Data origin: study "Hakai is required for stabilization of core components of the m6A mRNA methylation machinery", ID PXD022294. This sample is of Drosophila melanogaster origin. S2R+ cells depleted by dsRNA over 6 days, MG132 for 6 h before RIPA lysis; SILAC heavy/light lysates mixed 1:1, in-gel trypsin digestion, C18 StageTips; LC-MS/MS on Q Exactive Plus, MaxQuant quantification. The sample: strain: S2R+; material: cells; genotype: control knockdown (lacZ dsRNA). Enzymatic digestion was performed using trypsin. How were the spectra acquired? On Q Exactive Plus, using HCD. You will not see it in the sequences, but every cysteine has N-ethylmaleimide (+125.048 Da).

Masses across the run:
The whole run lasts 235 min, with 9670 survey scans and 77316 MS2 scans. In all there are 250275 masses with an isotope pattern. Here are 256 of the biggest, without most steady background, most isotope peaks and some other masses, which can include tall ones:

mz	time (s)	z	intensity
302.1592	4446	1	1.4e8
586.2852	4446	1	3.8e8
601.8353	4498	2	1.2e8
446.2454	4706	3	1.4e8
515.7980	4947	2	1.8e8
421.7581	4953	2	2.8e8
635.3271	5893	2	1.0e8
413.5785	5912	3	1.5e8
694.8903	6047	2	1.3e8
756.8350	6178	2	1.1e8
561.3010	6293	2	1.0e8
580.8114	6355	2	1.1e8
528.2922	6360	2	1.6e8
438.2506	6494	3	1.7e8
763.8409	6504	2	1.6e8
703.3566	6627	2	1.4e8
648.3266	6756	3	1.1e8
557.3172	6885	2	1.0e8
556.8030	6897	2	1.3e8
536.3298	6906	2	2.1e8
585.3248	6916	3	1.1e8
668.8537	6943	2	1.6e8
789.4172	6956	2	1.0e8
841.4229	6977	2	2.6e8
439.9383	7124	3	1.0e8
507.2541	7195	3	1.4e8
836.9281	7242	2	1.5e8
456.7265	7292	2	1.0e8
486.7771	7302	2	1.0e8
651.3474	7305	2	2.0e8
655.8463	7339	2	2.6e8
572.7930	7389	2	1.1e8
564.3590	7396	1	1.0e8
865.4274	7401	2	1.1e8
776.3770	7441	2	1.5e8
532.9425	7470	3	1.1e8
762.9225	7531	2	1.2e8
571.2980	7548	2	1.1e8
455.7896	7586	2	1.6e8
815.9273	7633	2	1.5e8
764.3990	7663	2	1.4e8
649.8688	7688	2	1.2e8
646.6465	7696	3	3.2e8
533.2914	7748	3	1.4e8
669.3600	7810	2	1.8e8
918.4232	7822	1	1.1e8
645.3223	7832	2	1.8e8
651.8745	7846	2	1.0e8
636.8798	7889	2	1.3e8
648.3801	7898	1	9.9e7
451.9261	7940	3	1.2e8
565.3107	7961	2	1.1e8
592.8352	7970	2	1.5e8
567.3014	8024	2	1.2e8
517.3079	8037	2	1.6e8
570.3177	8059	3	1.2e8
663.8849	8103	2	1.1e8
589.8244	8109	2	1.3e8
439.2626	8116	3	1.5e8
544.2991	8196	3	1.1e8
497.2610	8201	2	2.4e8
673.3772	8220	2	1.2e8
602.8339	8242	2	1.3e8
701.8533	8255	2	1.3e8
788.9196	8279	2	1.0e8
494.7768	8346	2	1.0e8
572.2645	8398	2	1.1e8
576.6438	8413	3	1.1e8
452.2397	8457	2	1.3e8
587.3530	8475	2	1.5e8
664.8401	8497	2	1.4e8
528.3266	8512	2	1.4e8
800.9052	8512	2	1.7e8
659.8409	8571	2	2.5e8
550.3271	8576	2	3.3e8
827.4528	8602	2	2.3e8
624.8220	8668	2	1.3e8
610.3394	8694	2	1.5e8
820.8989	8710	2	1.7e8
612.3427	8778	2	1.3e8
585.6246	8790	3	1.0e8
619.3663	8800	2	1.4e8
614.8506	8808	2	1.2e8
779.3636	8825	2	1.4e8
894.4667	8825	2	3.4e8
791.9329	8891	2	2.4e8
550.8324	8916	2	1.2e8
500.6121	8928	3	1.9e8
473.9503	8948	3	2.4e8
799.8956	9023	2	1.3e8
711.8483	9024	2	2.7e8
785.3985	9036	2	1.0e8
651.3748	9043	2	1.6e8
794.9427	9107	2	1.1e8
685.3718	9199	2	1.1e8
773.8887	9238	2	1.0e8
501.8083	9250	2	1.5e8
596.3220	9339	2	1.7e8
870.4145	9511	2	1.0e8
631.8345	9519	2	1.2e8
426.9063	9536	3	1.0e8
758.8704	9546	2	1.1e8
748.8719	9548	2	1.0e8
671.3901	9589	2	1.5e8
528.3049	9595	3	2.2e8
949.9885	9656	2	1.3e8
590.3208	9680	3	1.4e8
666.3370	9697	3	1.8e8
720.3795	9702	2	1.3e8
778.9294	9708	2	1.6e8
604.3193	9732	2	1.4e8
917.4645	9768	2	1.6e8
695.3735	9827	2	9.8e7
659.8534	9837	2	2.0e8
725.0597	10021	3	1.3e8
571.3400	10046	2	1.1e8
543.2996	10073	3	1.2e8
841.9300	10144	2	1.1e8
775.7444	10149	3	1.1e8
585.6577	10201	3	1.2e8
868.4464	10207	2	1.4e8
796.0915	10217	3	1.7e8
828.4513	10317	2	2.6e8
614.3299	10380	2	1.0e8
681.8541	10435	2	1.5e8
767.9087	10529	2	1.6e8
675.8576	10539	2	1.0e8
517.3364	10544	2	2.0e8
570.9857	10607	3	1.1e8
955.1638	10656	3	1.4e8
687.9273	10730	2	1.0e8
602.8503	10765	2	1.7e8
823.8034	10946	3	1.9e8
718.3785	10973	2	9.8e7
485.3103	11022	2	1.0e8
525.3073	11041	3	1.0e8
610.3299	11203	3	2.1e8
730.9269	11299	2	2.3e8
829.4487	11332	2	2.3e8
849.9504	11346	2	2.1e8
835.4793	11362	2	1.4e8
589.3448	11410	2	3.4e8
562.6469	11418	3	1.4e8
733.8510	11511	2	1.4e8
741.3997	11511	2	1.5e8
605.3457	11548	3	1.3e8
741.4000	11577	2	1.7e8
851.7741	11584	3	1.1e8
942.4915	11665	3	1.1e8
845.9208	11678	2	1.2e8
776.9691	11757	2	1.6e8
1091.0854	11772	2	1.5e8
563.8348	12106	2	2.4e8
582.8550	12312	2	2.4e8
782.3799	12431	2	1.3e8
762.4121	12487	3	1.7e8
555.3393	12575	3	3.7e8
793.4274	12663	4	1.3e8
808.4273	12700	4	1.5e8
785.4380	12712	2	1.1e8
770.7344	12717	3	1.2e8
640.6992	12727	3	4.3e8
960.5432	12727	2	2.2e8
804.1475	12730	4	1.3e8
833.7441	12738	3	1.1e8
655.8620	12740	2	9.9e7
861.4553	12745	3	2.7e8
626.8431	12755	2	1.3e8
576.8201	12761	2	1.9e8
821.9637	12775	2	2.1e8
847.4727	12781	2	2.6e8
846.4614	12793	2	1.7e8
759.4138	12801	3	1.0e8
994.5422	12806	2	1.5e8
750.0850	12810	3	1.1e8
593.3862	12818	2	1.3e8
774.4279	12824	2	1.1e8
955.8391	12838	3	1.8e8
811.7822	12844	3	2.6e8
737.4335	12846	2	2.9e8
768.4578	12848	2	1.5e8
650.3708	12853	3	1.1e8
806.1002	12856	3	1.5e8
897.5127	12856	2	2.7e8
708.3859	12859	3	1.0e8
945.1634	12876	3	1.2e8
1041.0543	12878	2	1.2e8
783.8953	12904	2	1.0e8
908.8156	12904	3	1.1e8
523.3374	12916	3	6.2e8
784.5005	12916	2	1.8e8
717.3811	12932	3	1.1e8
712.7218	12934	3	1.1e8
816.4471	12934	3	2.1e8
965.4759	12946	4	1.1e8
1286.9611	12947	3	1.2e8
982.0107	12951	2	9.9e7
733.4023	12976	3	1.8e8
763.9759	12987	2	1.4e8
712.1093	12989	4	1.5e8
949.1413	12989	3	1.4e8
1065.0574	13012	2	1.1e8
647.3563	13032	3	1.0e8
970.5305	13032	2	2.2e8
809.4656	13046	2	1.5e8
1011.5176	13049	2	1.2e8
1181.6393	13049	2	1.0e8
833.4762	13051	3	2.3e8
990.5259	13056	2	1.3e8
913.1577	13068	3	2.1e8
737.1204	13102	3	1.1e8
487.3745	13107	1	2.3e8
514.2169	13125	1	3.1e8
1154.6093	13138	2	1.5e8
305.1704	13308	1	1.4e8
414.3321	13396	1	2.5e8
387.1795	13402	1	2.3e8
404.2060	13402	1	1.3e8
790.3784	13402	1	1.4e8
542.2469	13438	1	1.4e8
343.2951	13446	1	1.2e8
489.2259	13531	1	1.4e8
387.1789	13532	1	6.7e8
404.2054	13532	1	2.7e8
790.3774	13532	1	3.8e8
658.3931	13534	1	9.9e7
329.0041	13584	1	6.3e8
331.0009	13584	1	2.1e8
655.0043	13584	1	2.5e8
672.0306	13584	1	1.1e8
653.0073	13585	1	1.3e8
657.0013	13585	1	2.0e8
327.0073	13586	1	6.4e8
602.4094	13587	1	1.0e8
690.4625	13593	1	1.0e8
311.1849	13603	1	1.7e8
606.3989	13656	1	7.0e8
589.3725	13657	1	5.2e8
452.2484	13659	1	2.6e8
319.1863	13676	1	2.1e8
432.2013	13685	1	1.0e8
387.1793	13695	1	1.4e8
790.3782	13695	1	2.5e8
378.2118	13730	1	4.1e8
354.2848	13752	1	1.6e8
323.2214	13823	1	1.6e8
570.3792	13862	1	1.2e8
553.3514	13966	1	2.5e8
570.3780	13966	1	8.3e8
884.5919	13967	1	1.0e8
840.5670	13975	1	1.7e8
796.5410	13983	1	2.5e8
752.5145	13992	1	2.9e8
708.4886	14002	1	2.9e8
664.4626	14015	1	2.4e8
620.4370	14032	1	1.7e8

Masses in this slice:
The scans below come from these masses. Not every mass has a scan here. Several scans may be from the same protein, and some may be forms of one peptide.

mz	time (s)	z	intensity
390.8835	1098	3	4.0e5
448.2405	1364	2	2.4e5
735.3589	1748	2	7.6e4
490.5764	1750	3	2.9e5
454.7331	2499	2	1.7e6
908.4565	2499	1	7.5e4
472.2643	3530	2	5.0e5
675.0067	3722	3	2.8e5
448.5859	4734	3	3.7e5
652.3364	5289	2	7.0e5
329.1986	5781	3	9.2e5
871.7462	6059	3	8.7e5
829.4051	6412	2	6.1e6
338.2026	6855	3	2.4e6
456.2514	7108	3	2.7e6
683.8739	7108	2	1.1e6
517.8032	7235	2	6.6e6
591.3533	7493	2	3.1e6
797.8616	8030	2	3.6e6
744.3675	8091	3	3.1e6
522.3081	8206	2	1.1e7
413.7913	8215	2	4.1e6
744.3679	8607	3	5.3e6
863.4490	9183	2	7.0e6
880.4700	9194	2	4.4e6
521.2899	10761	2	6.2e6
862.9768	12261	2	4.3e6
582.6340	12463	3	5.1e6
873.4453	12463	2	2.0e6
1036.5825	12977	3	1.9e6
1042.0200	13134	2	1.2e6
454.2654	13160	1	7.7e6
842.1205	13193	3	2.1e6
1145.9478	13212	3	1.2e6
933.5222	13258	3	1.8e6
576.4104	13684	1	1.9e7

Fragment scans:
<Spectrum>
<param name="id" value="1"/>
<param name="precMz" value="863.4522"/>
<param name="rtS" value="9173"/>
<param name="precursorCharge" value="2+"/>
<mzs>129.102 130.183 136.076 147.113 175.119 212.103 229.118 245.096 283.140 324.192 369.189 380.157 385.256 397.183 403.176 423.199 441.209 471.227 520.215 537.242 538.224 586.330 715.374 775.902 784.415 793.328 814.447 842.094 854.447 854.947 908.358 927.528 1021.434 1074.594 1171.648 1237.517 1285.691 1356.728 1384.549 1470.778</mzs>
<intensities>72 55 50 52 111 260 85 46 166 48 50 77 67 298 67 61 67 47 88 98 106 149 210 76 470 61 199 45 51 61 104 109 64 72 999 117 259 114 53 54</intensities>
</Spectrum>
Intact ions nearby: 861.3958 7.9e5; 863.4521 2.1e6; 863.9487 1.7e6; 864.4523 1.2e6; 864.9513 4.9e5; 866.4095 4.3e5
Proposed sequence: GTPNANPFLVENSPLR
Match probability: 99%
Runners-up: -
From: Huntingtin homolog (htt, Q9U999)
Assigned peaks: y1 = 175.119, y3 = 385.256, y5 = 586.330, y6 = 715.374, y7 = 814.447, y8 = 927.528, y9 = 1074.594, y10 = 1171.648, y11 = 1285.691, y12 = 1356.728, y13 = 1470.778, y14++ = 784.415, b5 = 441.209, y14-NH3++ = 775.902, b5-H2O = 423.199, b6-H2O = 537.242, b6-NH3 = 538.224, precursor-H2O++ = 854.447, int PN = 212.103, int VE = 229.118, int PNA = 283.140, int PNAN = 397.183, precursor-H2O++ M+1 = 854.947

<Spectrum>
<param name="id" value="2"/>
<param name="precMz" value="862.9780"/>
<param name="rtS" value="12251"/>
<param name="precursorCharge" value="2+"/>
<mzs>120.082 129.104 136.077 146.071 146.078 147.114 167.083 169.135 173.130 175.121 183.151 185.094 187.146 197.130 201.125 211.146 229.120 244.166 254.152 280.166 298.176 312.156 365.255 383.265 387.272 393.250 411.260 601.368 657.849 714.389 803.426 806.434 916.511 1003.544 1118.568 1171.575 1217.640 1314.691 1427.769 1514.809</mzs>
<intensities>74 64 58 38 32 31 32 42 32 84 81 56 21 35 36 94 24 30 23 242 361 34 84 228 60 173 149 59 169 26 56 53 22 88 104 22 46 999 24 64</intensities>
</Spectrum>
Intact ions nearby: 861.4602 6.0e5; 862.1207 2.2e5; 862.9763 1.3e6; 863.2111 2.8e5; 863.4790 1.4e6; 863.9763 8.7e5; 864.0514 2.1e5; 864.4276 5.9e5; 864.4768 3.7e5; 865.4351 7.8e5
Proposed sequence: LPSIPVDSLSDVDVLR
Match probability: 99%
Runners-up: -
From: Huntingtin homolog (htt, Q9U999)
Assigned peaks: y1 = 175.121, y3 = 387.272, y5 = 601.368, y7 = 803.426, y8 = 916.511, y9 = 1003.544, y10 = 1118.568, y11 = 1217.640, y12 = 1314.691, y12++ = 657.849, y13 = 1427.769, y13++ = 714.389, y14 = 1514.809, y15++ = 806.434, b2 = 211.146, b3 = 298.176, b4 = 411.260, b3-H2O = 280.166, b4-H2O = 393.250, a2 = 183.151, a4 = 383.265, int PS-H2O = 167.083, int PV-CO = 169.135, int SI-CO = 173.130, int PS = 185.094, int PV = 197.130, int SI = 201.125, int PVD = 312.156

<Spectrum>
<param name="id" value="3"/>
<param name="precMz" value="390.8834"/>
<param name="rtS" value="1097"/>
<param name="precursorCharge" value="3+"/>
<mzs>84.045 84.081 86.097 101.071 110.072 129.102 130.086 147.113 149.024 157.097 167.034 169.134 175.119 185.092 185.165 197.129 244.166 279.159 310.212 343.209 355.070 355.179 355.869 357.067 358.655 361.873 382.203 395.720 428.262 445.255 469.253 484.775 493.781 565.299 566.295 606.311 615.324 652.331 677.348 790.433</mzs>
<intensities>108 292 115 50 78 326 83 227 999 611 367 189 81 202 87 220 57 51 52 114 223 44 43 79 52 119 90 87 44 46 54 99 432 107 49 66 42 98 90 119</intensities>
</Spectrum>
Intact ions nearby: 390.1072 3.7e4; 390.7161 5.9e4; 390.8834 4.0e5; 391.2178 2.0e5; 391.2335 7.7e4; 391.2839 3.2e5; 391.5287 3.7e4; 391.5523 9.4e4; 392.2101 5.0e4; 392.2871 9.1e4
Proposed sequence: RLSAQSGQPAR
Match probability: 65%
Runners-up: -
From: Huntingtin homolog (htt, Q9U999), if the peptide is right
Assigned peaks: y1 = 175.119, y3 = 343.209, y6 = 615.324, b4 = 428.262, imm Q-NH3 = 84.045, imm L/I = 86.097, imm Q = 101.071

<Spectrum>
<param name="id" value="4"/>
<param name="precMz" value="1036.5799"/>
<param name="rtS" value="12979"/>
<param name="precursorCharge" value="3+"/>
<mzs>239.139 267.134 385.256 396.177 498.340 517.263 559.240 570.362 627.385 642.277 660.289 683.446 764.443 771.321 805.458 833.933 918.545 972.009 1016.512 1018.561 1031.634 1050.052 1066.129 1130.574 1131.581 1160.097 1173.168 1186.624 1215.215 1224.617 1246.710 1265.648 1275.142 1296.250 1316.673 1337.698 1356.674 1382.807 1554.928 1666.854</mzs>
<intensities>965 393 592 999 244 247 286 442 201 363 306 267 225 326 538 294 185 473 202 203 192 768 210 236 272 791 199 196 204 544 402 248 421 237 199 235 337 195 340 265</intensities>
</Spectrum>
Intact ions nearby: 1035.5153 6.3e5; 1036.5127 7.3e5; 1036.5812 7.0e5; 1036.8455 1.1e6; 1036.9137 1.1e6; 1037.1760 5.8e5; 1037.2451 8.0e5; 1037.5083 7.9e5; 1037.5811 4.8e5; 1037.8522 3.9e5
Proposed sequence: SSTQLVFDVLQQM[+15.9949]IELNHILVLPNLVK
Match probability: 60%
Runners-up: -
From: Huntingtin homolog (htt, Q9U999), if the peptide is right
Assigned peaks: y5 = 570.362, y6 = 683.446, y18++ = 1066.129, y20++ = 1173.168, y21++ = 1246.710, y22++ = 1296.250, b5 = 517.263

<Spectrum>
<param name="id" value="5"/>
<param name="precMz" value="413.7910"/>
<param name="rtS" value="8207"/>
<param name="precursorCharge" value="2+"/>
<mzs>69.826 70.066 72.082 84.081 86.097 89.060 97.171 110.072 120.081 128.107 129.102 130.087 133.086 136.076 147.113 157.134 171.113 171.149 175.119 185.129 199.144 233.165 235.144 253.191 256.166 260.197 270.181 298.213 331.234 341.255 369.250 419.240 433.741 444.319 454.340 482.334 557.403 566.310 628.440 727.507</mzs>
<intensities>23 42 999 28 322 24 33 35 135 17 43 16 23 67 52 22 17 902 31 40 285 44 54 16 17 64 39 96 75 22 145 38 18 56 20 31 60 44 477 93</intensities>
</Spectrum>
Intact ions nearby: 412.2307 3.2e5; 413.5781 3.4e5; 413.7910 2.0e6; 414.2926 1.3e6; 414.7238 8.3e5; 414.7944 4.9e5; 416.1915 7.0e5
Proposed sequence: VVALLALK
Match probability: 99%
Runners-up: -
From: Huntingtin homolog (htt, Q9U999)
Assigned peaks: y1 = 147.113, y2 = 260.197, y3 = 331.234, y4 = 444.319, y5 = 557.403, y6 = 628.440, y7 = 727.507, b2 = 199.144, b3 = 270.181, y1-H2O = 129.102, y1-NH3 = 130.087, a2 = 171.149, int AL-CO = 157.134, int VA = 171.113, int AL = 185.129, int ALL = 298.213, int ALLA = 369.250, imm V = 72.082, imm K-NH3 = 84.081, imm L/I = 86.097

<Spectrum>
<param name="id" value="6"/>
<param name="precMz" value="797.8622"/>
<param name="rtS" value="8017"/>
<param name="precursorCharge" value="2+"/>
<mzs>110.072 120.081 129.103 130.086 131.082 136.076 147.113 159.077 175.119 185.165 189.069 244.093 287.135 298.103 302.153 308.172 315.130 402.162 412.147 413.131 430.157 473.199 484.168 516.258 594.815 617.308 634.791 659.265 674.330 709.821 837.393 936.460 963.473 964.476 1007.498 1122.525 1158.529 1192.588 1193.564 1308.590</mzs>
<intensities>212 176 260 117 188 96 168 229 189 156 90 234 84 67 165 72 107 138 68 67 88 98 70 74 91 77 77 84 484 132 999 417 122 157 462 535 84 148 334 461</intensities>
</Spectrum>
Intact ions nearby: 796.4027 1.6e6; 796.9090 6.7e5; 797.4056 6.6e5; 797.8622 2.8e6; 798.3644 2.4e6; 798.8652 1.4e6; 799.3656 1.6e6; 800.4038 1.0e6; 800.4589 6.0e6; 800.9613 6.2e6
Proposed sequence: SAQDADAVYGTLCR
Match probability: 99%
Runners-up: -
From: Huntingtin homolog (htt, Q9U999)
Assigned peaks: y1 = 175.119, y3 = 516.258, y4 = 617.308, y5 = 674.330, y6 = 837.393, y7 = 936.460, y8 = 1007.498, y9 = 1122.525, y10 = 1193.564, y11 = 1308.590, b2 = 159.077, b3 = 287.135, b4 = 402.162, b5 = 473.199, b7 = 659.265, y12-H2O++ = 709.821, a2 = 131.082, int QD = 244.093, int AQD = 315.130, int QDAD = 430.157, imm Y = 136.076

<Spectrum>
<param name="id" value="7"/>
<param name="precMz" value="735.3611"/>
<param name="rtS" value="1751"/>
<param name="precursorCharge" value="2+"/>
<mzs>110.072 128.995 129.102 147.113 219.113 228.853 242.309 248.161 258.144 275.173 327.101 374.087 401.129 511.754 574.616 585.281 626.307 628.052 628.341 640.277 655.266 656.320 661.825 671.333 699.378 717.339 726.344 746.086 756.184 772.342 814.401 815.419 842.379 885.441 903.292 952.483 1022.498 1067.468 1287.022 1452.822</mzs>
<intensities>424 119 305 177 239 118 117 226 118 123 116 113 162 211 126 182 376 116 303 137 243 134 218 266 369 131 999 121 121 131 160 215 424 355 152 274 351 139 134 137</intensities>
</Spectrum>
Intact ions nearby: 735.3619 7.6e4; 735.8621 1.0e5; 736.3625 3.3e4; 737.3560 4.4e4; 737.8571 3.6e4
Proposed sequence: FATQHADAPQQQK
Match probability: 99%
Runners-up: -
From: Huntingtin homolog (htt, Q9U999)
Assigned peaks: y1 = 147.113, y2 = 275.173, y5 = 628.341, y6 = 699.378, y7 = 814.401, y8 = 885.441, y9 = 1022.498, y9++ = 511.754, y11++ = 626.307, y12++ = 661.825, b2 = 219.113, b5 = 585.281, b6 = 656.320, b8 = 842.379, y1-H2O = 129.102, y2-NH3 = 258.144, imm H = 110.072

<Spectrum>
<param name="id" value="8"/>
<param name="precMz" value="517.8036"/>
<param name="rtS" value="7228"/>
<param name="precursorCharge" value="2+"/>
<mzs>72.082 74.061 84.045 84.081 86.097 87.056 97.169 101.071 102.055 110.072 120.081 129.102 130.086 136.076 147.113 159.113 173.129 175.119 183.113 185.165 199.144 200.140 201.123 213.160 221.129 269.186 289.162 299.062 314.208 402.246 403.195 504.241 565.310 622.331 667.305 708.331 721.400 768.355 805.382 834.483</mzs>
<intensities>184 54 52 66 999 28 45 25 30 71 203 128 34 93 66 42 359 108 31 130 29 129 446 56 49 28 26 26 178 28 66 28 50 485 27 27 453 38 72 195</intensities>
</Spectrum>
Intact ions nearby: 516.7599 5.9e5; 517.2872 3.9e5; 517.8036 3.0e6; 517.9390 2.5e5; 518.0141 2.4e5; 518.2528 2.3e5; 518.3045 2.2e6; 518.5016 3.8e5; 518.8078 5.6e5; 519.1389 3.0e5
Proposed sequence: SLIVGYINR
Match probability: 99%
Runners-up: -
From: Huntingtin homolog (htt, Q9U999)
Assigned peaks: y1 = 175.119, y2 = 289.162, y3 = 402.246, y4 = 565.310, y5 = 622.331, y6 = 721.400, y7 = 834.483, b2 = 201.123, b3 = 314.208, b2-H2O = 183.113, a2 = 173.129, int IV-CO = 185.165, int IV = 213.160, imm V = 72.082, imm L/I = 86.097, imm N = 87.056, imm Y = 136.076

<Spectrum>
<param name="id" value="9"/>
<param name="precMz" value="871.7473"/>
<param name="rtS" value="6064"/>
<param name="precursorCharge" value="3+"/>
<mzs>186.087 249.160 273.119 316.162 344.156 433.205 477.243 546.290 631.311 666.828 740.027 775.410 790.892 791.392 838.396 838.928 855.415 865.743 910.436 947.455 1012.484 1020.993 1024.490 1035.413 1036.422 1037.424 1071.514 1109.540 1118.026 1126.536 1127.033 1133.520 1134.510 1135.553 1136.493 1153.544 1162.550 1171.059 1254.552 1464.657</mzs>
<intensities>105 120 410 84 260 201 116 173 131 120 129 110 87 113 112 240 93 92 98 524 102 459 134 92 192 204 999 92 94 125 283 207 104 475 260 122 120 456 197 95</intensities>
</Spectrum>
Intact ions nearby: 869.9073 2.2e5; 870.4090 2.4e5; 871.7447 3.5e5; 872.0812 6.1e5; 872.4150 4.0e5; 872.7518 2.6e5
Proposed sequence: SGQAQTFGQQTFAKDQDNALSSQR
Match probability: 99%
Runners-up: -
From: Huntingtin homolog (htt, Q9U999)
Assigned peaks: y4 = 477.243, y7 = 775.410, y10 = 1133.520, y11++ = 631.311, y12++ = 666.828, y14++ = 790.892, y17++ = 947.455, y18++ = 1020.993, y19++ = 1071.514, y20++ = 1135.553, y21++ = 1171.059, b3 = 273.119, b4 = 344.156, b11 = 1134.510, y16-NH3++ = 910.436, y18-NH3++ = 1012.484, y20-H2O++ = 1126.536, y20-NH3++ = 1127.033, y21-NH3++ = 1162.550, a4 = 316.162, precursor-H2O+++ = 865.743, int GQ = 186.087, y14++ M+1 = 791.392

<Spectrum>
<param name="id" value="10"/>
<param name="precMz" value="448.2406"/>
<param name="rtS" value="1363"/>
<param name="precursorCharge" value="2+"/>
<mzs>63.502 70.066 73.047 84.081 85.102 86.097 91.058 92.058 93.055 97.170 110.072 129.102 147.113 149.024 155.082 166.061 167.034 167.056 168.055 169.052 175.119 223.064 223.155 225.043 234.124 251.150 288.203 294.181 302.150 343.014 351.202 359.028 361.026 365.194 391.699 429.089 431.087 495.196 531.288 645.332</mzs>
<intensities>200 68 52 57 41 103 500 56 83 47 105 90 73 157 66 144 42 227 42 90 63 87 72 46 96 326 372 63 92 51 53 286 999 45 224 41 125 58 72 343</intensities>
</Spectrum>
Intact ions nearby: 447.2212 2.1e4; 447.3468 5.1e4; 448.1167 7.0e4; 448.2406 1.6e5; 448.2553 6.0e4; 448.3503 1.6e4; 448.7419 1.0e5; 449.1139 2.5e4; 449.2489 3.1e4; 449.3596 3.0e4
Proposed sequence: LHNAGDLR
Match probability: 99%
Runners-up: -
From: Huntingtin homolog (htt, Q9U999)
Assigned peaks: y1 = 175.119, y2 = 288.203, y5 = 531.288, y6 = 645.332, y7++ = 391.699, b2 = 251.150, b3 = 365.194, a2 = 223.155, imm L/I = 86.097, imm H = 110.072

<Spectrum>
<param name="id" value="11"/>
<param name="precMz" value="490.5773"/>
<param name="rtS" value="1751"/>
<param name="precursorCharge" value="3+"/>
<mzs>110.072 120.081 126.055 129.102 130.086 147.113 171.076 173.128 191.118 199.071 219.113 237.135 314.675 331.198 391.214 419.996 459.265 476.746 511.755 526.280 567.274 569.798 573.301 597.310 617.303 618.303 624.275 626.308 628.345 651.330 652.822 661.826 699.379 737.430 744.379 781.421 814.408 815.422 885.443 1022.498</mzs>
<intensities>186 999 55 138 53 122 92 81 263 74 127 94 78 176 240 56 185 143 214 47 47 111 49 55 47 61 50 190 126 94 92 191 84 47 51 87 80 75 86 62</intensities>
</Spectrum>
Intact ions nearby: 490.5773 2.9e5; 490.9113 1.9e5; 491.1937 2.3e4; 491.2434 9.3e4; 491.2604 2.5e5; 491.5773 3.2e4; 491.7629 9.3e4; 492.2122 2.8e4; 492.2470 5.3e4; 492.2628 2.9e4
Same neutral mass as scan 7, in a different charge state and at about the same time. Recurring here: that scan's y5, y6, y7, y8, y9, y9++, y11++ and y12++.
Proposed sequence: FATQHADAPQQQK
Match probability: 99%
Runners-up: -
From: Huntingtin homolog (htt, Q9U999)
Assigned peaks: y1 = 147.113, y5 = 628.345, y5++ = 314.675, y6 = 699.379, y7 = 814.408, y8 = 885.443, y9 = 1022.498, y9++ = 511.755, y11++ = 626.308, y12++ = 661.826, b2 = 219.113, y1-H2O = 129.102, y1-NH3 = 130.086, y11-H2O++ = 617.303, y12-H2O++ = 652.822, b5-H2O = 567.274, a2 = 191.118, imm H = 110.072, imm F = 120.081

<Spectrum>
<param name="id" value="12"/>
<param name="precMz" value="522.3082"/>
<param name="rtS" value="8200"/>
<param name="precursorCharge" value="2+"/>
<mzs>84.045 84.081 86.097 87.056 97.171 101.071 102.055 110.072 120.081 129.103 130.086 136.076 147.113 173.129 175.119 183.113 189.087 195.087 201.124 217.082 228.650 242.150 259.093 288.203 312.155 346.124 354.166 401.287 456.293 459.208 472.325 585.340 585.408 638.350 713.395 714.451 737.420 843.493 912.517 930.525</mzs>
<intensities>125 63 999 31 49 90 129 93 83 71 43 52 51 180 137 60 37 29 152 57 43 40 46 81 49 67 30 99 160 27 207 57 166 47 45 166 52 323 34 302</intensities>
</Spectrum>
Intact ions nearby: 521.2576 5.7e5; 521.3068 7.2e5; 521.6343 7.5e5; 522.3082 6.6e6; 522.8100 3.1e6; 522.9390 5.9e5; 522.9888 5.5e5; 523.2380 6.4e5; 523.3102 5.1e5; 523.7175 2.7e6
Proposed sequence: LSEELALLR
Match probability: 99%
Runners-up: -
From: Huntingtin homolog (htt, Q9U999)
Assigned peaks: y1 = 175.119, y2 = 288.203, y3 = 401.287, y4 = 472.325, y5 = 585.408, y6 = 714.451, y7 = 843.493, y8 = 930.525, b2 = 201.124, b4 = 459.208, y8-H2O = 912.517, b2-H2O = 183.113, b3-H2O = 312.155, a2 = 173.129, int SE-CO = 189.087, int SE = 217.082, int EE = 259.093, int SEE = 346.124, imm E-H2O = 84.045, imm L/I = 86.097, imm E = 102.055

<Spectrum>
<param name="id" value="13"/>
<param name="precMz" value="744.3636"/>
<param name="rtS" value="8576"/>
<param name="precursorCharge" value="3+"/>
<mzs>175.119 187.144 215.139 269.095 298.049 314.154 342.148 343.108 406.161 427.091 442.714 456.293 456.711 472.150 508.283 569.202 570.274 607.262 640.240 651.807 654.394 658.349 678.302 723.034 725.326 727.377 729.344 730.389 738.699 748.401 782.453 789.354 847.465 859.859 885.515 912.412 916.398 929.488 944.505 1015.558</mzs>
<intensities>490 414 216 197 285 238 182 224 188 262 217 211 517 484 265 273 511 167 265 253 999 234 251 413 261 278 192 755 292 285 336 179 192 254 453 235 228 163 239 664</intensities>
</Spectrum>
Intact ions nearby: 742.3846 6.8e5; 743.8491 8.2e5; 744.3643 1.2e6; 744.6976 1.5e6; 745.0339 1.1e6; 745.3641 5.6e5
Proposed sequence: CIQHAPHINYM[+15.9949]QPTPLAR
Match probability: 99%
Runners-up: -
From: Huntingtin homolog (htt, Q9U999)
Assigned peaks: y1 = 175.119, y4 = 456.293, y6 = 654.394, y7 = 782.453, y8 = 929.488, b2 = 342.148, b4 = 607.262, b5 = 678.302, b7 = 912.412, b7++ = 456.711, b9++ = 570.274, b10++ = 651.807, b11++ = 725.326, b12++ = 789.354, a2 = 314.154, precursor-CH4SO+++ = 723.034

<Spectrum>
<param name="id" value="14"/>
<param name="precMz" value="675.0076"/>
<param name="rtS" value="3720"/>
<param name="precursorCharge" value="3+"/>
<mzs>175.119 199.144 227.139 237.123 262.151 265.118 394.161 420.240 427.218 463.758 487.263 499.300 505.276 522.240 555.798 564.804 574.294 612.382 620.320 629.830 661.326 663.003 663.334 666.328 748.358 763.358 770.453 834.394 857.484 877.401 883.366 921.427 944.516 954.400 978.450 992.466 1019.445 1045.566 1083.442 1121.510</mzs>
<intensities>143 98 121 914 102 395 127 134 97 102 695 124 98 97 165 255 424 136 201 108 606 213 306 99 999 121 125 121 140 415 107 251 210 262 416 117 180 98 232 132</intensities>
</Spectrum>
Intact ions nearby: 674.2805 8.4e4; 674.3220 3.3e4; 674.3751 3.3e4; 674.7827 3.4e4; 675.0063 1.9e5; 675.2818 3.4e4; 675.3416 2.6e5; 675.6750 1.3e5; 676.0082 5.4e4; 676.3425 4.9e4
Proposed sequence: SRVGVLGTSSTTESSSPQSR
Match probability: 99%
Runners-up: -
From: Huntingtin homolog (htt, Q9U999)
Assigned peaks: y1 = 175.119, y2 = 262.151, y4 = 487.263, y5 = 574.294, y6 = 661.326, y7 = 748.358, y8 = 877.401, y9 = 978.450, b5 = 499.300, b6 = 612.382, b8 = 770.453, b9 = 857.484, b10 = 944.516, b11 = 1045.566, b9-H2O++ = 420.240, b10-H2O++ = 463.758, b12-H2O++ = 564.804
Likely co-fragmented peptide: TYEADM[+15.9949]DM[+15.9949]LAR, 2+, precursor 674.28. Ions: b2 = 265.118, b3 = 394.161, y7 = 883.366, y8 = 954.400, y9 = 1083.442

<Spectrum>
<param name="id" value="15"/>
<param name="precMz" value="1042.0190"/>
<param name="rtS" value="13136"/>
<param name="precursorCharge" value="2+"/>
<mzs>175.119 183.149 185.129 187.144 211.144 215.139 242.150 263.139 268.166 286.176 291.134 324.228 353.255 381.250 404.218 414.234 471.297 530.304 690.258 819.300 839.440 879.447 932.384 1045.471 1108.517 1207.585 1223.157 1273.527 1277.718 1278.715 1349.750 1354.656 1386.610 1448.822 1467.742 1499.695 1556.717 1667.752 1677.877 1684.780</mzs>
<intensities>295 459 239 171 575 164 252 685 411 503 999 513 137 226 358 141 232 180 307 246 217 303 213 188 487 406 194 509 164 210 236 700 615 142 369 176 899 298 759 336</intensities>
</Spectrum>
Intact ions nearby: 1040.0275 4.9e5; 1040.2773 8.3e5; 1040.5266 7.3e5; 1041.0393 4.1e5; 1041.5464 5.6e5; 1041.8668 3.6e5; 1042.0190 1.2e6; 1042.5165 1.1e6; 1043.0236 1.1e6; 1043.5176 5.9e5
Proposed sequence: IATLQGLLCLLECCSK
Match probability: 99%
Runners-up: -
From: Huntingtin homolog (htt, Q9U999)
Assigned peaks: y4 = 690.258, y5 = 819.300, y6 = 932.384, y7 = 1045.471, y8 = 1273.527, y9 = 1386.610, y10 = 1499.695, y11 = 1556.717, y12 = 1684.780, b2 = 185.129, b3 = 286.176, y12-NH3 = 1667.752, b3-H2O = 268.166, b4-H2O = 381.250, int ATLQ = 414.234

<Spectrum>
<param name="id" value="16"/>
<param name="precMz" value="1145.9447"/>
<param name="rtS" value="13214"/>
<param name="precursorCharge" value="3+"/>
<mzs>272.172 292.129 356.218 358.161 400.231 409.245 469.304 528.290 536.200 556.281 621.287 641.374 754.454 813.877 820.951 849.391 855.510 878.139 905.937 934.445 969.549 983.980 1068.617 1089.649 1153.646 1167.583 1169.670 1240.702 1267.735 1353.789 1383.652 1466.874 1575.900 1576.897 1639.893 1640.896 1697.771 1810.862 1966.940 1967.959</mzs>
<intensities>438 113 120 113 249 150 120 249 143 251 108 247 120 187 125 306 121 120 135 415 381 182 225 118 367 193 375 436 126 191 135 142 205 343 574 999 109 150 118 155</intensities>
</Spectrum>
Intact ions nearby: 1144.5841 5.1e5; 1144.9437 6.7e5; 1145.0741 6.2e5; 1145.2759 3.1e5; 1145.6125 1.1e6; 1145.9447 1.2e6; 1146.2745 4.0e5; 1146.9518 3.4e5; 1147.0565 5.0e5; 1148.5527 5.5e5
Proposed sequence: Q[+0.9840]ILAMPTRQESEQDALGVLLATVNTLLQQPR with an M+1 precursor
Match probability: 65%
Runners-up: QILAMPTRQESEQ[+0.9840]DALGVLLATVNTLLQQPR with an M+1 precursor, 10%; QILAMPTRQ[+0.9840]ESEQDALGVLLATVNTLLQQPR with an M+1 precursor, 10%; QILAMPTRQESEQDALGVLLATVNTLLQQPR with an M+2 precursor, 5%
A deamidated peptide is hard to tell from a heavier isotope of the unmodified one.
From: Huntingtin homolog (htt, Q9U999)
Assigned peaks (top candidate): y2 = 272.172, y3 = 400.231, y4 = 528.290, y5 = 641.374, y6 = 754.454, y7 = 855.510, y8 = 969.549, y9 = 1068.617, y10 = 1169.670, y11 = 1240.702, y12 = 1353.789, y13 = 1466.874, b3 = 356.218, b4-H2O = 409.245

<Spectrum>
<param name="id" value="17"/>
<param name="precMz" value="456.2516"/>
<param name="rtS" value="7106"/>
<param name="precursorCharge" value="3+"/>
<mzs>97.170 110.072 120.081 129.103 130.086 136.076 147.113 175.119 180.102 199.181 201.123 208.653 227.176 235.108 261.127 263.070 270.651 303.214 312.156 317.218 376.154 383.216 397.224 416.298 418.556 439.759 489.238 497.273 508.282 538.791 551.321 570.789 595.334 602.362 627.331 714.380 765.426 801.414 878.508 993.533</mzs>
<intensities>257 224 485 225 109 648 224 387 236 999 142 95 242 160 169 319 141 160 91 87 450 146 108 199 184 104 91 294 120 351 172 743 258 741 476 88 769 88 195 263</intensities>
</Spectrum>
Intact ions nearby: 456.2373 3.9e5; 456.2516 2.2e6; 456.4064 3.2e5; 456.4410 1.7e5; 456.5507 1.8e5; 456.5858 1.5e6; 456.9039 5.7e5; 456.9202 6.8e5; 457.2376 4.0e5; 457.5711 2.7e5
Proposed sequence: ILM[+15.9949]DLYGEIKR
Match probability: 99%
Runners-up: -
From: Huntingtin homolog (htt, Q9U999)
Assigned peaks: y1 = 175.119, y2 = 303.214, y3 = 416.298, y3++ = 208.653, y5 = 602.362, y6 = 765.426, y6++ = 383.216, y7 = 878.508, y7++ = 439.759, y8 = 993.533, y8++ = 497.273, y9++ = 570.789, y10++ = 627.331, y10+++ = 418.556, b2 = 227.176, b4 = 489.238, y9-CH4SO++ = 538.791, y10-CH4SO++ = 595.334, a2 = 199.181, int M[+15.9949]D = 263.070, int LM[+15.9949]D = 376.154, imm Y = 136.076
Likely co-fragmented peptide: LM[+15.9949]HGLSYSFGLK, 3+, precursor 456.90. Ions: y1 = 147.113, b2 = 261.127, y3 = 317.218, y5 = 551.321, y6 = 714.380, y7 = 801.414

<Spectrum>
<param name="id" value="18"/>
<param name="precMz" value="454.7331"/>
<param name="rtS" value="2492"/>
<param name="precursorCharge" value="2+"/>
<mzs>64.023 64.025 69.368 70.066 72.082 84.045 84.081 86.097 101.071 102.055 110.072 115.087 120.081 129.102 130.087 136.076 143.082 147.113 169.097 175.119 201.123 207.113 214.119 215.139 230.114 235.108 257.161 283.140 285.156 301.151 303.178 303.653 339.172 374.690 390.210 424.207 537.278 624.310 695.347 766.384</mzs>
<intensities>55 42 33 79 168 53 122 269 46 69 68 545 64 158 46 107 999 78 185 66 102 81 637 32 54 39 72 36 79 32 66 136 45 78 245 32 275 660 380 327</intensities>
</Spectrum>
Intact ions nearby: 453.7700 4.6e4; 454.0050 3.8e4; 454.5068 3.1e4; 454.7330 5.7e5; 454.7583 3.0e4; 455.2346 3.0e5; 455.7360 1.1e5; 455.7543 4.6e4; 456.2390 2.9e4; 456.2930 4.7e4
Proposed sequence: AAAASFSAGR
Match probability: 99%
Runners-up: -
From: Huntingtin homolog (htt, Q9U999)
Assigned peaks: y1 = 175.119, y3 = 303.178, y4 = 390.210, y5 = 537.278, y6 = 624.310, y7 = 695.347, y8 = 766.384, b2 = 143.082, b3 = 214.119, b4 = 285.156, y6-H2O++ = 303.653, y7-H2O++ = 339.172, y8-H2O++ = 374.690, a2 = 115.087, a4 = 257.161, int SF-CO = 207.113, int AAS = 230.114, int SF = 235.108, int AAAS = 301.151, imm F = 120.081

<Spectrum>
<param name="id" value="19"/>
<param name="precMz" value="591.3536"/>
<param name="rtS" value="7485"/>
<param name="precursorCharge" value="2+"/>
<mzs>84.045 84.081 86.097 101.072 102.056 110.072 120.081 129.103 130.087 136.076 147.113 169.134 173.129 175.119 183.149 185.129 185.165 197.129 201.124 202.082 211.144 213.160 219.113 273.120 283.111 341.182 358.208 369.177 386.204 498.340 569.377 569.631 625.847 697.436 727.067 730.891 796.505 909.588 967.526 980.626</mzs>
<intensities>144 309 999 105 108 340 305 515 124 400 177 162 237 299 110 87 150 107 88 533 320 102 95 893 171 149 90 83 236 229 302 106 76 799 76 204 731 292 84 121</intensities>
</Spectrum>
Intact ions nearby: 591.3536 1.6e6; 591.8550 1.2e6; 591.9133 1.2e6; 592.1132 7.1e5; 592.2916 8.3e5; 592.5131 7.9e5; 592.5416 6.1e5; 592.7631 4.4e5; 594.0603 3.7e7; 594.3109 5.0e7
Proposed sequence: SNALVQAPILR
Match probability: 99%
Runners-up: -
From: Huntingtin homolog (htt, Q9U999)
Assigned peaks: y1 = 175.119, y4 = 498.340, y5 = 569.377, y6 = 697.436, y7 = 796.505, y8 = 909.588, y9 = 980.626, b2 = 202.082, b3 = 273.120, b4 = 386.204, b4-NH3 = 369.177, a4 = 358.208, int PI-CO = 183.149, int AL = 185.129, int LV-CO = 185.165, int PI = 211.144, int LV = 213.160, imm Q-NH3 = 84.045, imm L/I = 86.097, imm Q = 101.072

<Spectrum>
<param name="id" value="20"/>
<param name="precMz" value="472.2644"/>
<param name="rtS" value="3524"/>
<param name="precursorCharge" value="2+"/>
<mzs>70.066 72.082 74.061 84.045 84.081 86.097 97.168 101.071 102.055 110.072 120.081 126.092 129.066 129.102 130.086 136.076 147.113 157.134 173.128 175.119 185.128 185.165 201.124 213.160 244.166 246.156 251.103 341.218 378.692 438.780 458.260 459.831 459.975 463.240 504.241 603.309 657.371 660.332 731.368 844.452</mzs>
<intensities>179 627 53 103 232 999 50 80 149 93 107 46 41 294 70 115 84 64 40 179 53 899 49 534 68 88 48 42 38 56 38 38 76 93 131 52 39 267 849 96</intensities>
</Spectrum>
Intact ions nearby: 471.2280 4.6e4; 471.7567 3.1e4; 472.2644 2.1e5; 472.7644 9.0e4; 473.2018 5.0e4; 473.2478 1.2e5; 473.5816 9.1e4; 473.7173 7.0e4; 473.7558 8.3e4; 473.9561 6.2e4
Proposed sequence: VLAGVEEAR
Match probability: 99%
Runners-up: -
From: Huntingtin homolog (htt, Q9U999)
Assigned peaks: y1 = 175.119, y2 = 246.156, y4 = 504.241, y5 = 603.309, y6 = 660.332, y7 = 731.368, y8 = 844.452, b2 = 213.160, b4 = 341.218, a2 = 185.165, int AG-CO = 101.071, int AG = 129.066, int LA-CO = 157.134, int LA = 185.128, imm V = 72.082, imm E-H2O = 84.045, imm L/I = 86.097, imm E = 102.055

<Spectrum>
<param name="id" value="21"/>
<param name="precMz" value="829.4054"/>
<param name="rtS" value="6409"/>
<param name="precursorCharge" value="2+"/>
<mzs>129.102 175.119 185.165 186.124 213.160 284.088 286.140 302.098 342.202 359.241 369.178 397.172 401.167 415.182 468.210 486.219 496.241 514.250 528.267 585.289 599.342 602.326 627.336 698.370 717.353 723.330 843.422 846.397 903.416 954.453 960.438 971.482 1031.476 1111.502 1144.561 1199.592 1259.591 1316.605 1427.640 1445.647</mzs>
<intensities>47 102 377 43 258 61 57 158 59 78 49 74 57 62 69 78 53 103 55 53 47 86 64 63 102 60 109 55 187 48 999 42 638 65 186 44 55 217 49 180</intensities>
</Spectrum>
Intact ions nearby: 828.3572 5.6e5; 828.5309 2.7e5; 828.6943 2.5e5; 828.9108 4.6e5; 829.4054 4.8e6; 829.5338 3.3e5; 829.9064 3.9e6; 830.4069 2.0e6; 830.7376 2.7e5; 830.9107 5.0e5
Proposed sequence: LVEGDLAGGEDQDALR
Match probability: 99%
Runners-up: -
From: Huntingtin homolog (htt, Q9U999)
Assigned peaks: y1 = 175.119, y3 = 359.241, y5 = 602.326, y6 = 717.353, y7 = 846.397, y8 = 903.416, y9 = 960.438, y10 = 1031.476, y11 = 1144.561, y12 = 1259.591, y13 = 1316.605, y14 = 1445.647, y14++ = 723.330, b2 = 213.160, b3 = 342.202, b5 = 514.250, b6 = 627.336, b7 = 698.370, y14-H2O = 1427.640, b5-H2O = 496.241, a2 = 185.165, a6 = 599.342, int EGD-H2O = 284.088, int VEG = 286.140, int EGD = 302.098, int VEGD = 401.167, int EGDL = 415.182

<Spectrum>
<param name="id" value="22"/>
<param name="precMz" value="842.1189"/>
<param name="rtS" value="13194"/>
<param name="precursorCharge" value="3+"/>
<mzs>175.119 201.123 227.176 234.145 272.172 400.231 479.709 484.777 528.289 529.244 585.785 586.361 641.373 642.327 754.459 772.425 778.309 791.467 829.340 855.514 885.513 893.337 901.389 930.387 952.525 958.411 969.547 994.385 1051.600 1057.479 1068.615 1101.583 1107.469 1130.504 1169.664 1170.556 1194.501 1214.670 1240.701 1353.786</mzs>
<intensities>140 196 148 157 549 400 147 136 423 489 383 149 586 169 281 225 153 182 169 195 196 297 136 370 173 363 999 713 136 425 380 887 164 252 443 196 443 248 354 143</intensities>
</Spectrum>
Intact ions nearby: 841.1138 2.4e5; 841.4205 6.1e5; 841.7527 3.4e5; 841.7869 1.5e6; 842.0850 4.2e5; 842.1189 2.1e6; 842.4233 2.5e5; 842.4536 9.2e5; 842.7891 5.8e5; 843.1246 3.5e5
Proposed sequence: QESEQDALGVLLATVNTLLQQPR with an M+1 precursor
Match probability: 99%
Runners-up: -
From: Huntingtin homolog (htt, Q9U999)
Assigned peaks: y1 = 175.119, y2 = 272.172, y3 = 400.231, y4 = 528.289, y5 = 641.373, y6 = 754.459, y8 = 969.547, y9 = 1068.615, y10 = 1169.664, y11 = 1240.701, y12 = 1353.786, b8 = 901.389, b9 = 958.411, b10 = 1057.479, b11 = 1170.556, y8-NH3 = 952.525, int TV = 201.123, int LL = 227.176

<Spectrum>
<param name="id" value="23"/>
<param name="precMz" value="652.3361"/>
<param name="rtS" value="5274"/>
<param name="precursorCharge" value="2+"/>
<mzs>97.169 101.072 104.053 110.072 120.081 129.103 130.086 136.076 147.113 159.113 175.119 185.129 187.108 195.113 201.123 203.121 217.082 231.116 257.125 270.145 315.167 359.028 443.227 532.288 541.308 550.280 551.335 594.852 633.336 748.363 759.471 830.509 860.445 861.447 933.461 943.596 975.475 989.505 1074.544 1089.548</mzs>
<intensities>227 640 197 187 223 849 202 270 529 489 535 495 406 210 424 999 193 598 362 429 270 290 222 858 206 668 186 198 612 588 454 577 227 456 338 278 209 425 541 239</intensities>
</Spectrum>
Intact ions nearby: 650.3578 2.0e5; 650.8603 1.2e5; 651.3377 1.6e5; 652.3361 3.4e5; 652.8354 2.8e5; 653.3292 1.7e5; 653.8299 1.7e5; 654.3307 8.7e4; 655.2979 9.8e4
Proposed sequence: SVQQLDTPPYR
Match probability: 99%
Runners-up: -
From: Huntingtin homolog (htt, Q9U999)
Assigned peaks: y1 = 175.119, y4 = 532.288, y5 = 633.336, y6 = 748.363, y7 = 861.447, y8 = 989.505, b2 = 187.108, b3 = 315.167, b4 = 443.227, y9-H2O++ = 550.280, a2 = 159.113, imm Q = 101.072, imm Y = 136.076

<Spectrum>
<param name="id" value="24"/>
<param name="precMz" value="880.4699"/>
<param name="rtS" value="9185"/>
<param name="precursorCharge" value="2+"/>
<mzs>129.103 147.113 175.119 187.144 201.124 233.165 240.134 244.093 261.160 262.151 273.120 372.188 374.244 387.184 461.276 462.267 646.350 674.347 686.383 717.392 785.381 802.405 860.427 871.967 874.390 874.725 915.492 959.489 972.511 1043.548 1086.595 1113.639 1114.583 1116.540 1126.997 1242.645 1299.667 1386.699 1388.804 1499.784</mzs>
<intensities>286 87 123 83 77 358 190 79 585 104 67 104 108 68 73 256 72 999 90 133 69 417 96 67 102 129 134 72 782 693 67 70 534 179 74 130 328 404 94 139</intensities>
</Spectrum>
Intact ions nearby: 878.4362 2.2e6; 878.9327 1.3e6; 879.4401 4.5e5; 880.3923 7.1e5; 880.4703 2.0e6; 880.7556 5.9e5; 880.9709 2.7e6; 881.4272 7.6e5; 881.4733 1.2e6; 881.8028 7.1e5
Proposed sequence: FLLSGQAAGLQPDSISR
Match probability: 99%
Runners-up: -
From: Huntingtin homolog (htt, Q9U999)
Assigned peaks: y1 = 175.119, y2 = 262.151, y4 = 462.267, y6 = 674.347, y7 = 802.405, y8 = 915.492, y9 = 972.511, y10 = 1043.548, y11 = 1114.583, y12 = 1242.645, y13 = 1299.667, y14 = 1386.699, y15 = 1499.784, b2 = 261.160, b3 = 374.244, b4 = 461.276, b6 = 646.350, b7 = 717.392, b11 = 1086.595, y7-NH3 = 785.381, a2 = 233.165, int LS = 201.124, int SGQ = 273.120

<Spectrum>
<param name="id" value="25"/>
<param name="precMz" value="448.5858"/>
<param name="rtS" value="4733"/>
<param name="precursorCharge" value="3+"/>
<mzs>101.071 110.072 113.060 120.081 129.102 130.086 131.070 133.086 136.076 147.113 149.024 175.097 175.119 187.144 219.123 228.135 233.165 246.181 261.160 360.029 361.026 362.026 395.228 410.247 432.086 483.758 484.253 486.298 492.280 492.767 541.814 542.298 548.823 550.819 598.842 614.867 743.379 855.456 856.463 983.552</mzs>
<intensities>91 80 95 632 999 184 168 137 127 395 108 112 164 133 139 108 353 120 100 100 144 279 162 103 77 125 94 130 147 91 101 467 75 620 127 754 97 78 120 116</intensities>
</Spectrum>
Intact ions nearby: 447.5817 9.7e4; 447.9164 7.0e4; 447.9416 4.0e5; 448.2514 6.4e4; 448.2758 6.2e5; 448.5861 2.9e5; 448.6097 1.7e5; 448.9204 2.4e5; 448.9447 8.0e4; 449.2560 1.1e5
Proposed sequence: FLVQLTHKSDR
Match probability: 99%
Runners-up: -
From: Huntingtin homolog (htt, Q9U999)
Assigned peaks: y1 = 175.119, y6 = 743.379, y7 = 856.463, y8++ = 492.767, y9++ = 542.298, y10++ = 598.842, b2 = 261.160, y8-H2O++ = 483.758, y8-NH3++ = 484.253, a2 = 233.165, imm Q = 101.071, imm H = 110.072, imm F = 120.081

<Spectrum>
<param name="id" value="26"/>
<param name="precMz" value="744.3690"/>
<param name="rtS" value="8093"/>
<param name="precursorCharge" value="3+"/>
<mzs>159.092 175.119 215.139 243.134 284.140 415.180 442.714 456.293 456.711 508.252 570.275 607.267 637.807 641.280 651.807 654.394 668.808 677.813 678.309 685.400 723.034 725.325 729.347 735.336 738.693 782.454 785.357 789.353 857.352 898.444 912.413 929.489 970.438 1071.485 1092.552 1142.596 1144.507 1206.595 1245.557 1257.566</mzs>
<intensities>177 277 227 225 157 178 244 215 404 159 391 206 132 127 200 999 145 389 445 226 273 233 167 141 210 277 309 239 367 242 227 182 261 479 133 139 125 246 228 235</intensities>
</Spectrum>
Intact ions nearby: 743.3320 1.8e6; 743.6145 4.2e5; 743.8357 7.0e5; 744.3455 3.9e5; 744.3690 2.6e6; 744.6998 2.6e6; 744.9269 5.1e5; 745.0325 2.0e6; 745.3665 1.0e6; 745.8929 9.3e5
Same precursor as scan 13, but 8 min earlier. Recurring here: that scan's b10++, b11++, b12++, y1, y4, y6, y7 and y8.
Proposed sequence: CIQHAPHINYM[+15.9949]QPTPLAR
Match probability: 99%
Runners-up: -
From: Huntingtin homolog (htt, Q9U999)
Assigned peaks: y1 = 175.119, y4 = 456.293, y6 = 654.394, y7 = 782.454, y8 = 929.489, y9 = 1092.552, y10 = 1206.595, b4 = 607.267, b5 = 678.309, b7 = 912.413, b7++ = 456.711, b9++ = 570.275, b10++ = 651.807, b11++ = 725.325, b12++ = 789.353, y10-CH4SO = 1142.596, precursor-CH4SO+++ = 723.034, precursor-NH3+++ = 738.693
Likely co-fragmented peptide: MPWTITDEDYSK, 2+, precursor 743.33. Ions: b3 = 415.180, y5 = 641.280, y7 = 857.352, y8 = 970.438, y9 = 1071.485, y10 = 1257.566

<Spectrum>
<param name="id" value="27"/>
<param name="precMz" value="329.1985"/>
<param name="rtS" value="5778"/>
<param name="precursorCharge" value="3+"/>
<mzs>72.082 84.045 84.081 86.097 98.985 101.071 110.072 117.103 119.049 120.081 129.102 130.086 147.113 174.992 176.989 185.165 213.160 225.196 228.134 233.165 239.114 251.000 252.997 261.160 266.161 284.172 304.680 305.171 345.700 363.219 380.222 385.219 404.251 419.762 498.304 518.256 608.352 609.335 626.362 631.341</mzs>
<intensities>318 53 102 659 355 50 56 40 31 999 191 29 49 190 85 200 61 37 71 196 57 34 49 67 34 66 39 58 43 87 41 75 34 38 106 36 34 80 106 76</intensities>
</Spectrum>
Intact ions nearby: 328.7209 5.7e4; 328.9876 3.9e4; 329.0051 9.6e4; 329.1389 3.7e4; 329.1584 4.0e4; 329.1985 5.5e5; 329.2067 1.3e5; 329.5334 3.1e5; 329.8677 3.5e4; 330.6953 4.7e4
Against scan 25, this peptide measures about 358.16 Da lighter. The peaks in common include scan 25's b2. Moved by the same mass, divided by the ion's charge: that scan's y6 to 385.219 (y3 here), y7 to 498.304 (y4 here), y9++ to 363.219 (y6++ here), y10++ to 419.762 (y7++ here).
Proposed sequence: FLVQLTHK
Match probability: 99%
Runners-up: -
From: Huntingtin homolog (htt, Q9U999)
Assigned peaks: y1 = 147.113, y2 = 284.172, y3 = 385.219, y4 = 498.304, y5 = 626.362, y6++ = 363.219, y7++ = 419.762, b2 = 261.160, y1-H2O = 129.102, y1-NH3 = 130.086, y2-H2O = 266.161, y5-H2O = 608.352, y5-NH3 = 609.335, y5-H2O++ = 304.680, y5-NH3++ = 305.171, a2 = 233.165, int LV-CO = 185.165, int LV = 213.160, int VQ = 228.134, int TH = 239.114, imm V = 72.082, imm Q-NH3 = 84.045, imm K-NH3 = 84.081, imm L/I = 86.097, imm Q = 101.071, imm H = 110.072, imm F = 120.081

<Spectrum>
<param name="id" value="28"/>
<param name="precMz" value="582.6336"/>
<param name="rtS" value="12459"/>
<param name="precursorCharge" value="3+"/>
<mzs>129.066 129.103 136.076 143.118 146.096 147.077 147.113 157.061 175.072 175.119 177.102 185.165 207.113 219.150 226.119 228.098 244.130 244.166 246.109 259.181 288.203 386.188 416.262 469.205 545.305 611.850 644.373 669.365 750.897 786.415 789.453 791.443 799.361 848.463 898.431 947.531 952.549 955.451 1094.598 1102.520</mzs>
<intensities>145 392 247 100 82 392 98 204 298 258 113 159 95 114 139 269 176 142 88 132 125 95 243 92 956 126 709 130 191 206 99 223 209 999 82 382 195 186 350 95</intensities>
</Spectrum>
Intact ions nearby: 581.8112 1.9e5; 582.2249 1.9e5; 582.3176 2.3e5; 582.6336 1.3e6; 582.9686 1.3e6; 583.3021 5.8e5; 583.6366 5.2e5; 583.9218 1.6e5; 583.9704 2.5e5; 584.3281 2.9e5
Proposed sequence: SSAYDKFVGFVEQLR
Match probability: 99%
Runners-up: -
From: Huntingtin homolog (htt, Q9U999)
Assigned peaks: y1 = 175.119, y2 = 288.203, y3 = 416.262, y4 = 545.305, y5 = 644.373, y6 = 791.443, y7 = 848.463, y8 = 947.531, y9 = 1094.598, y10++ = 611.850, y11++ = 669.365, y12++ = 750.897, y13++ = 786.415, b2 = 175.072, b3 = 246.109, b7 = 799.361, b8 = 898.431, b9 = 955.451, b10 = 1102.520, b2-H2O = 157.061, b3-H2O = 228.098, a2 = 147.077, int DK = 244.130, imm Y = 136.076

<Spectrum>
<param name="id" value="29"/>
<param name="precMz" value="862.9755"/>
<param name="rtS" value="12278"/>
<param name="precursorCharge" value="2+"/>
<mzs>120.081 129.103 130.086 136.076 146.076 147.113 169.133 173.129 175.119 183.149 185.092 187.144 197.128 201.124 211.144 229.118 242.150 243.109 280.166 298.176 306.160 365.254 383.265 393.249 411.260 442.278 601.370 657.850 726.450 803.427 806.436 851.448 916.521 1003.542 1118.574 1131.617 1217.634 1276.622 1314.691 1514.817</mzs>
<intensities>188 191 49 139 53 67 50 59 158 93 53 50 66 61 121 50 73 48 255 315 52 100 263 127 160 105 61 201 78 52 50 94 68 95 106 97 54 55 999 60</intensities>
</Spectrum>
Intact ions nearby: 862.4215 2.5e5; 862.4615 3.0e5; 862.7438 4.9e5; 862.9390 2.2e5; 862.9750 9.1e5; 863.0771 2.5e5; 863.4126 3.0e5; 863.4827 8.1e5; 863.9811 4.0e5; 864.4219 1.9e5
The same precursor as scan 2 and at about the same time. The peaks in common include scan 2's y7, y9, y10, y11, y12, y12++, y14 and y15++.
Proposed sequence: LPSIPVDSLSDVDVLR
Match probability: 99%
Runners-up: -
From: Huntingtin homolog (htt, Q9U999)
Assigned peaks: y1 = 175.119, y5 = 601.370, y7 = 803.427, y9 = 1003.542, y10 = 1118.574, y11 = 1217.634, y12 = 1314.691, y12++ = 657.850, y14 = 1514.817, y15++ = 806.436, b2 = 211.144, b3 = 298.176, b4 = 411.260, b3-H2O = 280.166, b4-H2O = 393.249, a2 = 183.149, a4 = 383.265, int PV-CO = 169.133, int SI-CO = 173.129, int PS = 185.092, int PV = 197.128, int SI = 201.124

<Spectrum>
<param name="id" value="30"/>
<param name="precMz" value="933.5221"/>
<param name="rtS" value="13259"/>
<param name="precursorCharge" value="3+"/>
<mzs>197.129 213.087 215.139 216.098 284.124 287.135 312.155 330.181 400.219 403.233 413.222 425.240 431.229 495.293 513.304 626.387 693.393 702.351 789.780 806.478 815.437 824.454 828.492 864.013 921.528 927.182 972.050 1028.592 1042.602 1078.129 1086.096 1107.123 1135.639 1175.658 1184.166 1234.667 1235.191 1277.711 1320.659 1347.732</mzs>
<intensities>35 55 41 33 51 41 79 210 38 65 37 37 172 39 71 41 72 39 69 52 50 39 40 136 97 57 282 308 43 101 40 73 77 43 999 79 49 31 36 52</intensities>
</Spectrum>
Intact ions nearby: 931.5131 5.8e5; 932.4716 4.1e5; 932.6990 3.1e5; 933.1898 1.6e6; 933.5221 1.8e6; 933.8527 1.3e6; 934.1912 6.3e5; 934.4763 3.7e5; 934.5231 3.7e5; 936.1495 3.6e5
Proposed sequence: SQALLIPSLGELQVLCSLIGNVYLK with an M+2 precursor
Match probability: 85%
Runners-up: SQALLIPSLGELQ[+0.9840]VLCSLIGNVYLK with an M+1 precursor, 5%
A deamidated peptide is hard to tell from a heavier isotope of the unmodified one.
From: Huntingtin homolog (htt, Q9U999)
Assigned peaks (top candidate): y6 = 693.393, y7 = 806.478, y11 = 1347.732, y19++ = 1086.096, b2 = 216.098, b3 = 287.135, b4 = 400.219, b5 = 513.304, b6 = 626.387, b5-H2O = 495.293, precursor-NH3+++ = 927.182

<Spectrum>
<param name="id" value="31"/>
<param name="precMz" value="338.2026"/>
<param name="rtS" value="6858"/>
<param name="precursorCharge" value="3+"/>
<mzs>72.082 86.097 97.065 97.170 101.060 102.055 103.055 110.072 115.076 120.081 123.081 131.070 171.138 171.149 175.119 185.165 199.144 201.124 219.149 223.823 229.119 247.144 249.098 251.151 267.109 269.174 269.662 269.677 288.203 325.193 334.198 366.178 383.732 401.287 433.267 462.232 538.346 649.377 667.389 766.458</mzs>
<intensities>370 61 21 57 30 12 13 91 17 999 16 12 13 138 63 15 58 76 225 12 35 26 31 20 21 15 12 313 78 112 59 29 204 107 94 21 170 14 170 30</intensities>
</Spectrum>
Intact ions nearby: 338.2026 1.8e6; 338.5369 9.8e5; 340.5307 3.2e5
Proposed sequence: FVVEHLLR
Match probability: 99%
Runners-up: -
From: Huntingtin homolog (htt, Q9U999)
Assigned peaks: y1 = 175.119, y2 = 288.203, y3 = 401.287, y4 = 538.346, y4++ = 269.677, y5 = 667.389, y5++ = 334.198, y6 = 766.458, y6++ = 383.732, y7++ = 433.267, b2 = 247.144, y5-H2O = 649.377, y5-H2O++ = 325.193, a2 = 219.149, int VV-CO = 171.149, int VV = 199.144, int VE-CO = 201.124, int VE = 229.119, int EH-H2O = 249.098, int HL = 251.151, int EH = 267.109, int VEH = 366.178, imm V = 72.082, imm L/I = 86.097, imm E = 102.055, imm H = 110.072, imm F = 120.081

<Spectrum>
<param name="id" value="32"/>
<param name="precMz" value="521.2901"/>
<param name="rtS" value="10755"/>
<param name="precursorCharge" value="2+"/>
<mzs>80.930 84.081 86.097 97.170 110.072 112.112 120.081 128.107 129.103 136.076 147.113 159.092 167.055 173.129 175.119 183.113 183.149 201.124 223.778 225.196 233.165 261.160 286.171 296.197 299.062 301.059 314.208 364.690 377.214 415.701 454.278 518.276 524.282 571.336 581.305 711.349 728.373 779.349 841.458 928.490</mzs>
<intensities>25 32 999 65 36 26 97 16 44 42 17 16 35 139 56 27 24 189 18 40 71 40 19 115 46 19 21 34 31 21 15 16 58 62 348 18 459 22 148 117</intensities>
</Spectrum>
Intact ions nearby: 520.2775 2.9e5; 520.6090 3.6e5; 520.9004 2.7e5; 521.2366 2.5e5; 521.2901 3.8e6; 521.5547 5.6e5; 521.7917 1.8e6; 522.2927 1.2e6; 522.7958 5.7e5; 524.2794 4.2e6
Proposed sequence: LSIFGFTTR
Match probability: 99%
Runners-up: -
From: Huntingtin homolog (htt, Q9U999)
Assigned peaks: y1 = 175.119, y3 = 377.214, y4 = 524.282, y5 = 581.305, y6 = 728.373, y6++ = 364.690, y7 = 841.458, y8 = 928.490, b2 = 201.124, b3 = 314.208, y6-NH3 = 711.349, b2-H2O = 183.113, b3-H2O = 296.197, a2 = 173.129, int IF-CO = 233.165, int IF = 261.160, imm L/I = 86.097, imm F = 120.081

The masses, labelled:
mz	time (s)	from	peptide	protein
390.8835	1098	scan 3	RLSAQSGQPAR (uncertain)	htt, if the peptide is right
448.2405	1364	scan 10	LHNAGDLR	htt
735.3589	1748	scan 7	FATQHADAPQQQK	htt
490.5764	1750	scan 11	FATQHADAPQQQK	htt
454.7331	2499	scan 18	AAAASFSAGR	htt
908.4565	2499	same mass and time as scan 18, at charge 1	AAAASFSAGR	htt
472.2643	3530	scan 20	VLAGVEEAR	htt
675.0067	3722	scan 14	SRVGVLGTSSTTESSSPQSR	htt
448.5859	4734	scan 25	FLVQLTHKSDR	htt
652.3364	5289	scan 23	SVQQLDTPPYR	htt
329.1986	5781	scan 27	FLVQLTHK	htt
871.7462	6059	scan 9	SGQAQTFGQQTFAKDQDNALSSQR	htt
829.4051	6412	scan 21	LVEGDLAGGEDQDALR	htt
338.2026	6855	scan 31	FVVEHLLR	htt
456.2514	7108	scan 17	ILM[+15.9949]DLYGEIKR	htt
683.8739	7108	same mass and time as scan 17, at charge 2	ILM[+15.9949]DLYGEIKR	htt
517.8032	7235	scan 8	SLIVGYINR	htt
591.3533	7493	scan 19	SNALVQAPILR	htt
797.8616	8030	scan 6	SAQDADAVYGTLCR	htt
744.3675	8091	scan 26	CIQHAPHINYM[+15.9949]QPTPLAR	htt
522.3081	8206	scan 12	LSEELALLR	htt
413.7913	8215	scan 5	VVALLALK	htt
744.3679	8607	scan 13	CIQHAPHINYM[+15.9949]QPTPLAR	htt
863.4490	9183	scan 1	GTPNANPFLVENSPLR	htt
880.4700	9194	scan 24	FLLSGQAAGLQPDSISR	htt
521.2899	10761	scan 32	LSIFGFTTR	htt
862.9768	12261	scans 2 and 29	LPSIPVDSLSDVDVLR	htt
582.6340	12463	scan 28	SSAYDKFVGFVEQLR	htt
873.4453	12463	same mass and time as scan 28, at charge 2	SSAYDKFVGFVEQLR	htt
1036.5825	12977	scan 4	SSTQLVFDVLQQM[+15.9949]IELNHILVLPNLVK (uncertain)	htt, if the peptide is right
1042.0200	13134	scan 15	IATLQGLLCLLECCSK	htt
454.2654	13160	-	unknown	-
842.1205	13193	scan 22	QESEQDALGVLLATVNTLLQQPR with an M+1 precursor	htt
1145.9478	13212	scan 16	Q[+0.9840]ILAMPTRQESEQDALGVLLATVNTLLQQPR with an M+1 precursor (uncertain)	htt
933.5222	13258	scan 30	SQALLIPSLGELQVLCSLIGNVYLK with an M+2 precursor	htt
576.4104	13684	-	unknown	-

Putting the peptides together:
- Scans 1, 2, 5, 6, 7, 8, 9, 10, 11, 12, 13, 14, 15, 16, 17, 18, 19, 20, 21, 22, 23, 24, 25, 26, 27, 28, 29, 30, 31 and 32: 27 peptides of Huntingtin homolog (htt, Q9U999). These scans cover residues 6-20, 96-106, 755-770, 803-819, 992-1011, 1140-1163, 1864-1874, 1924-1934, 1957-1964, 2049-2073, 2082-2089, 2194-2203, 2480-2495, 2529-2541, 2591-2608, 2667-2674, 2694-2724, 2797-2805, 2863-2878, 2884-2892, 3142-3166, 3174-3189 and 3197-3214 of its 3584 residues. Scans 3 and 4 may belong here too.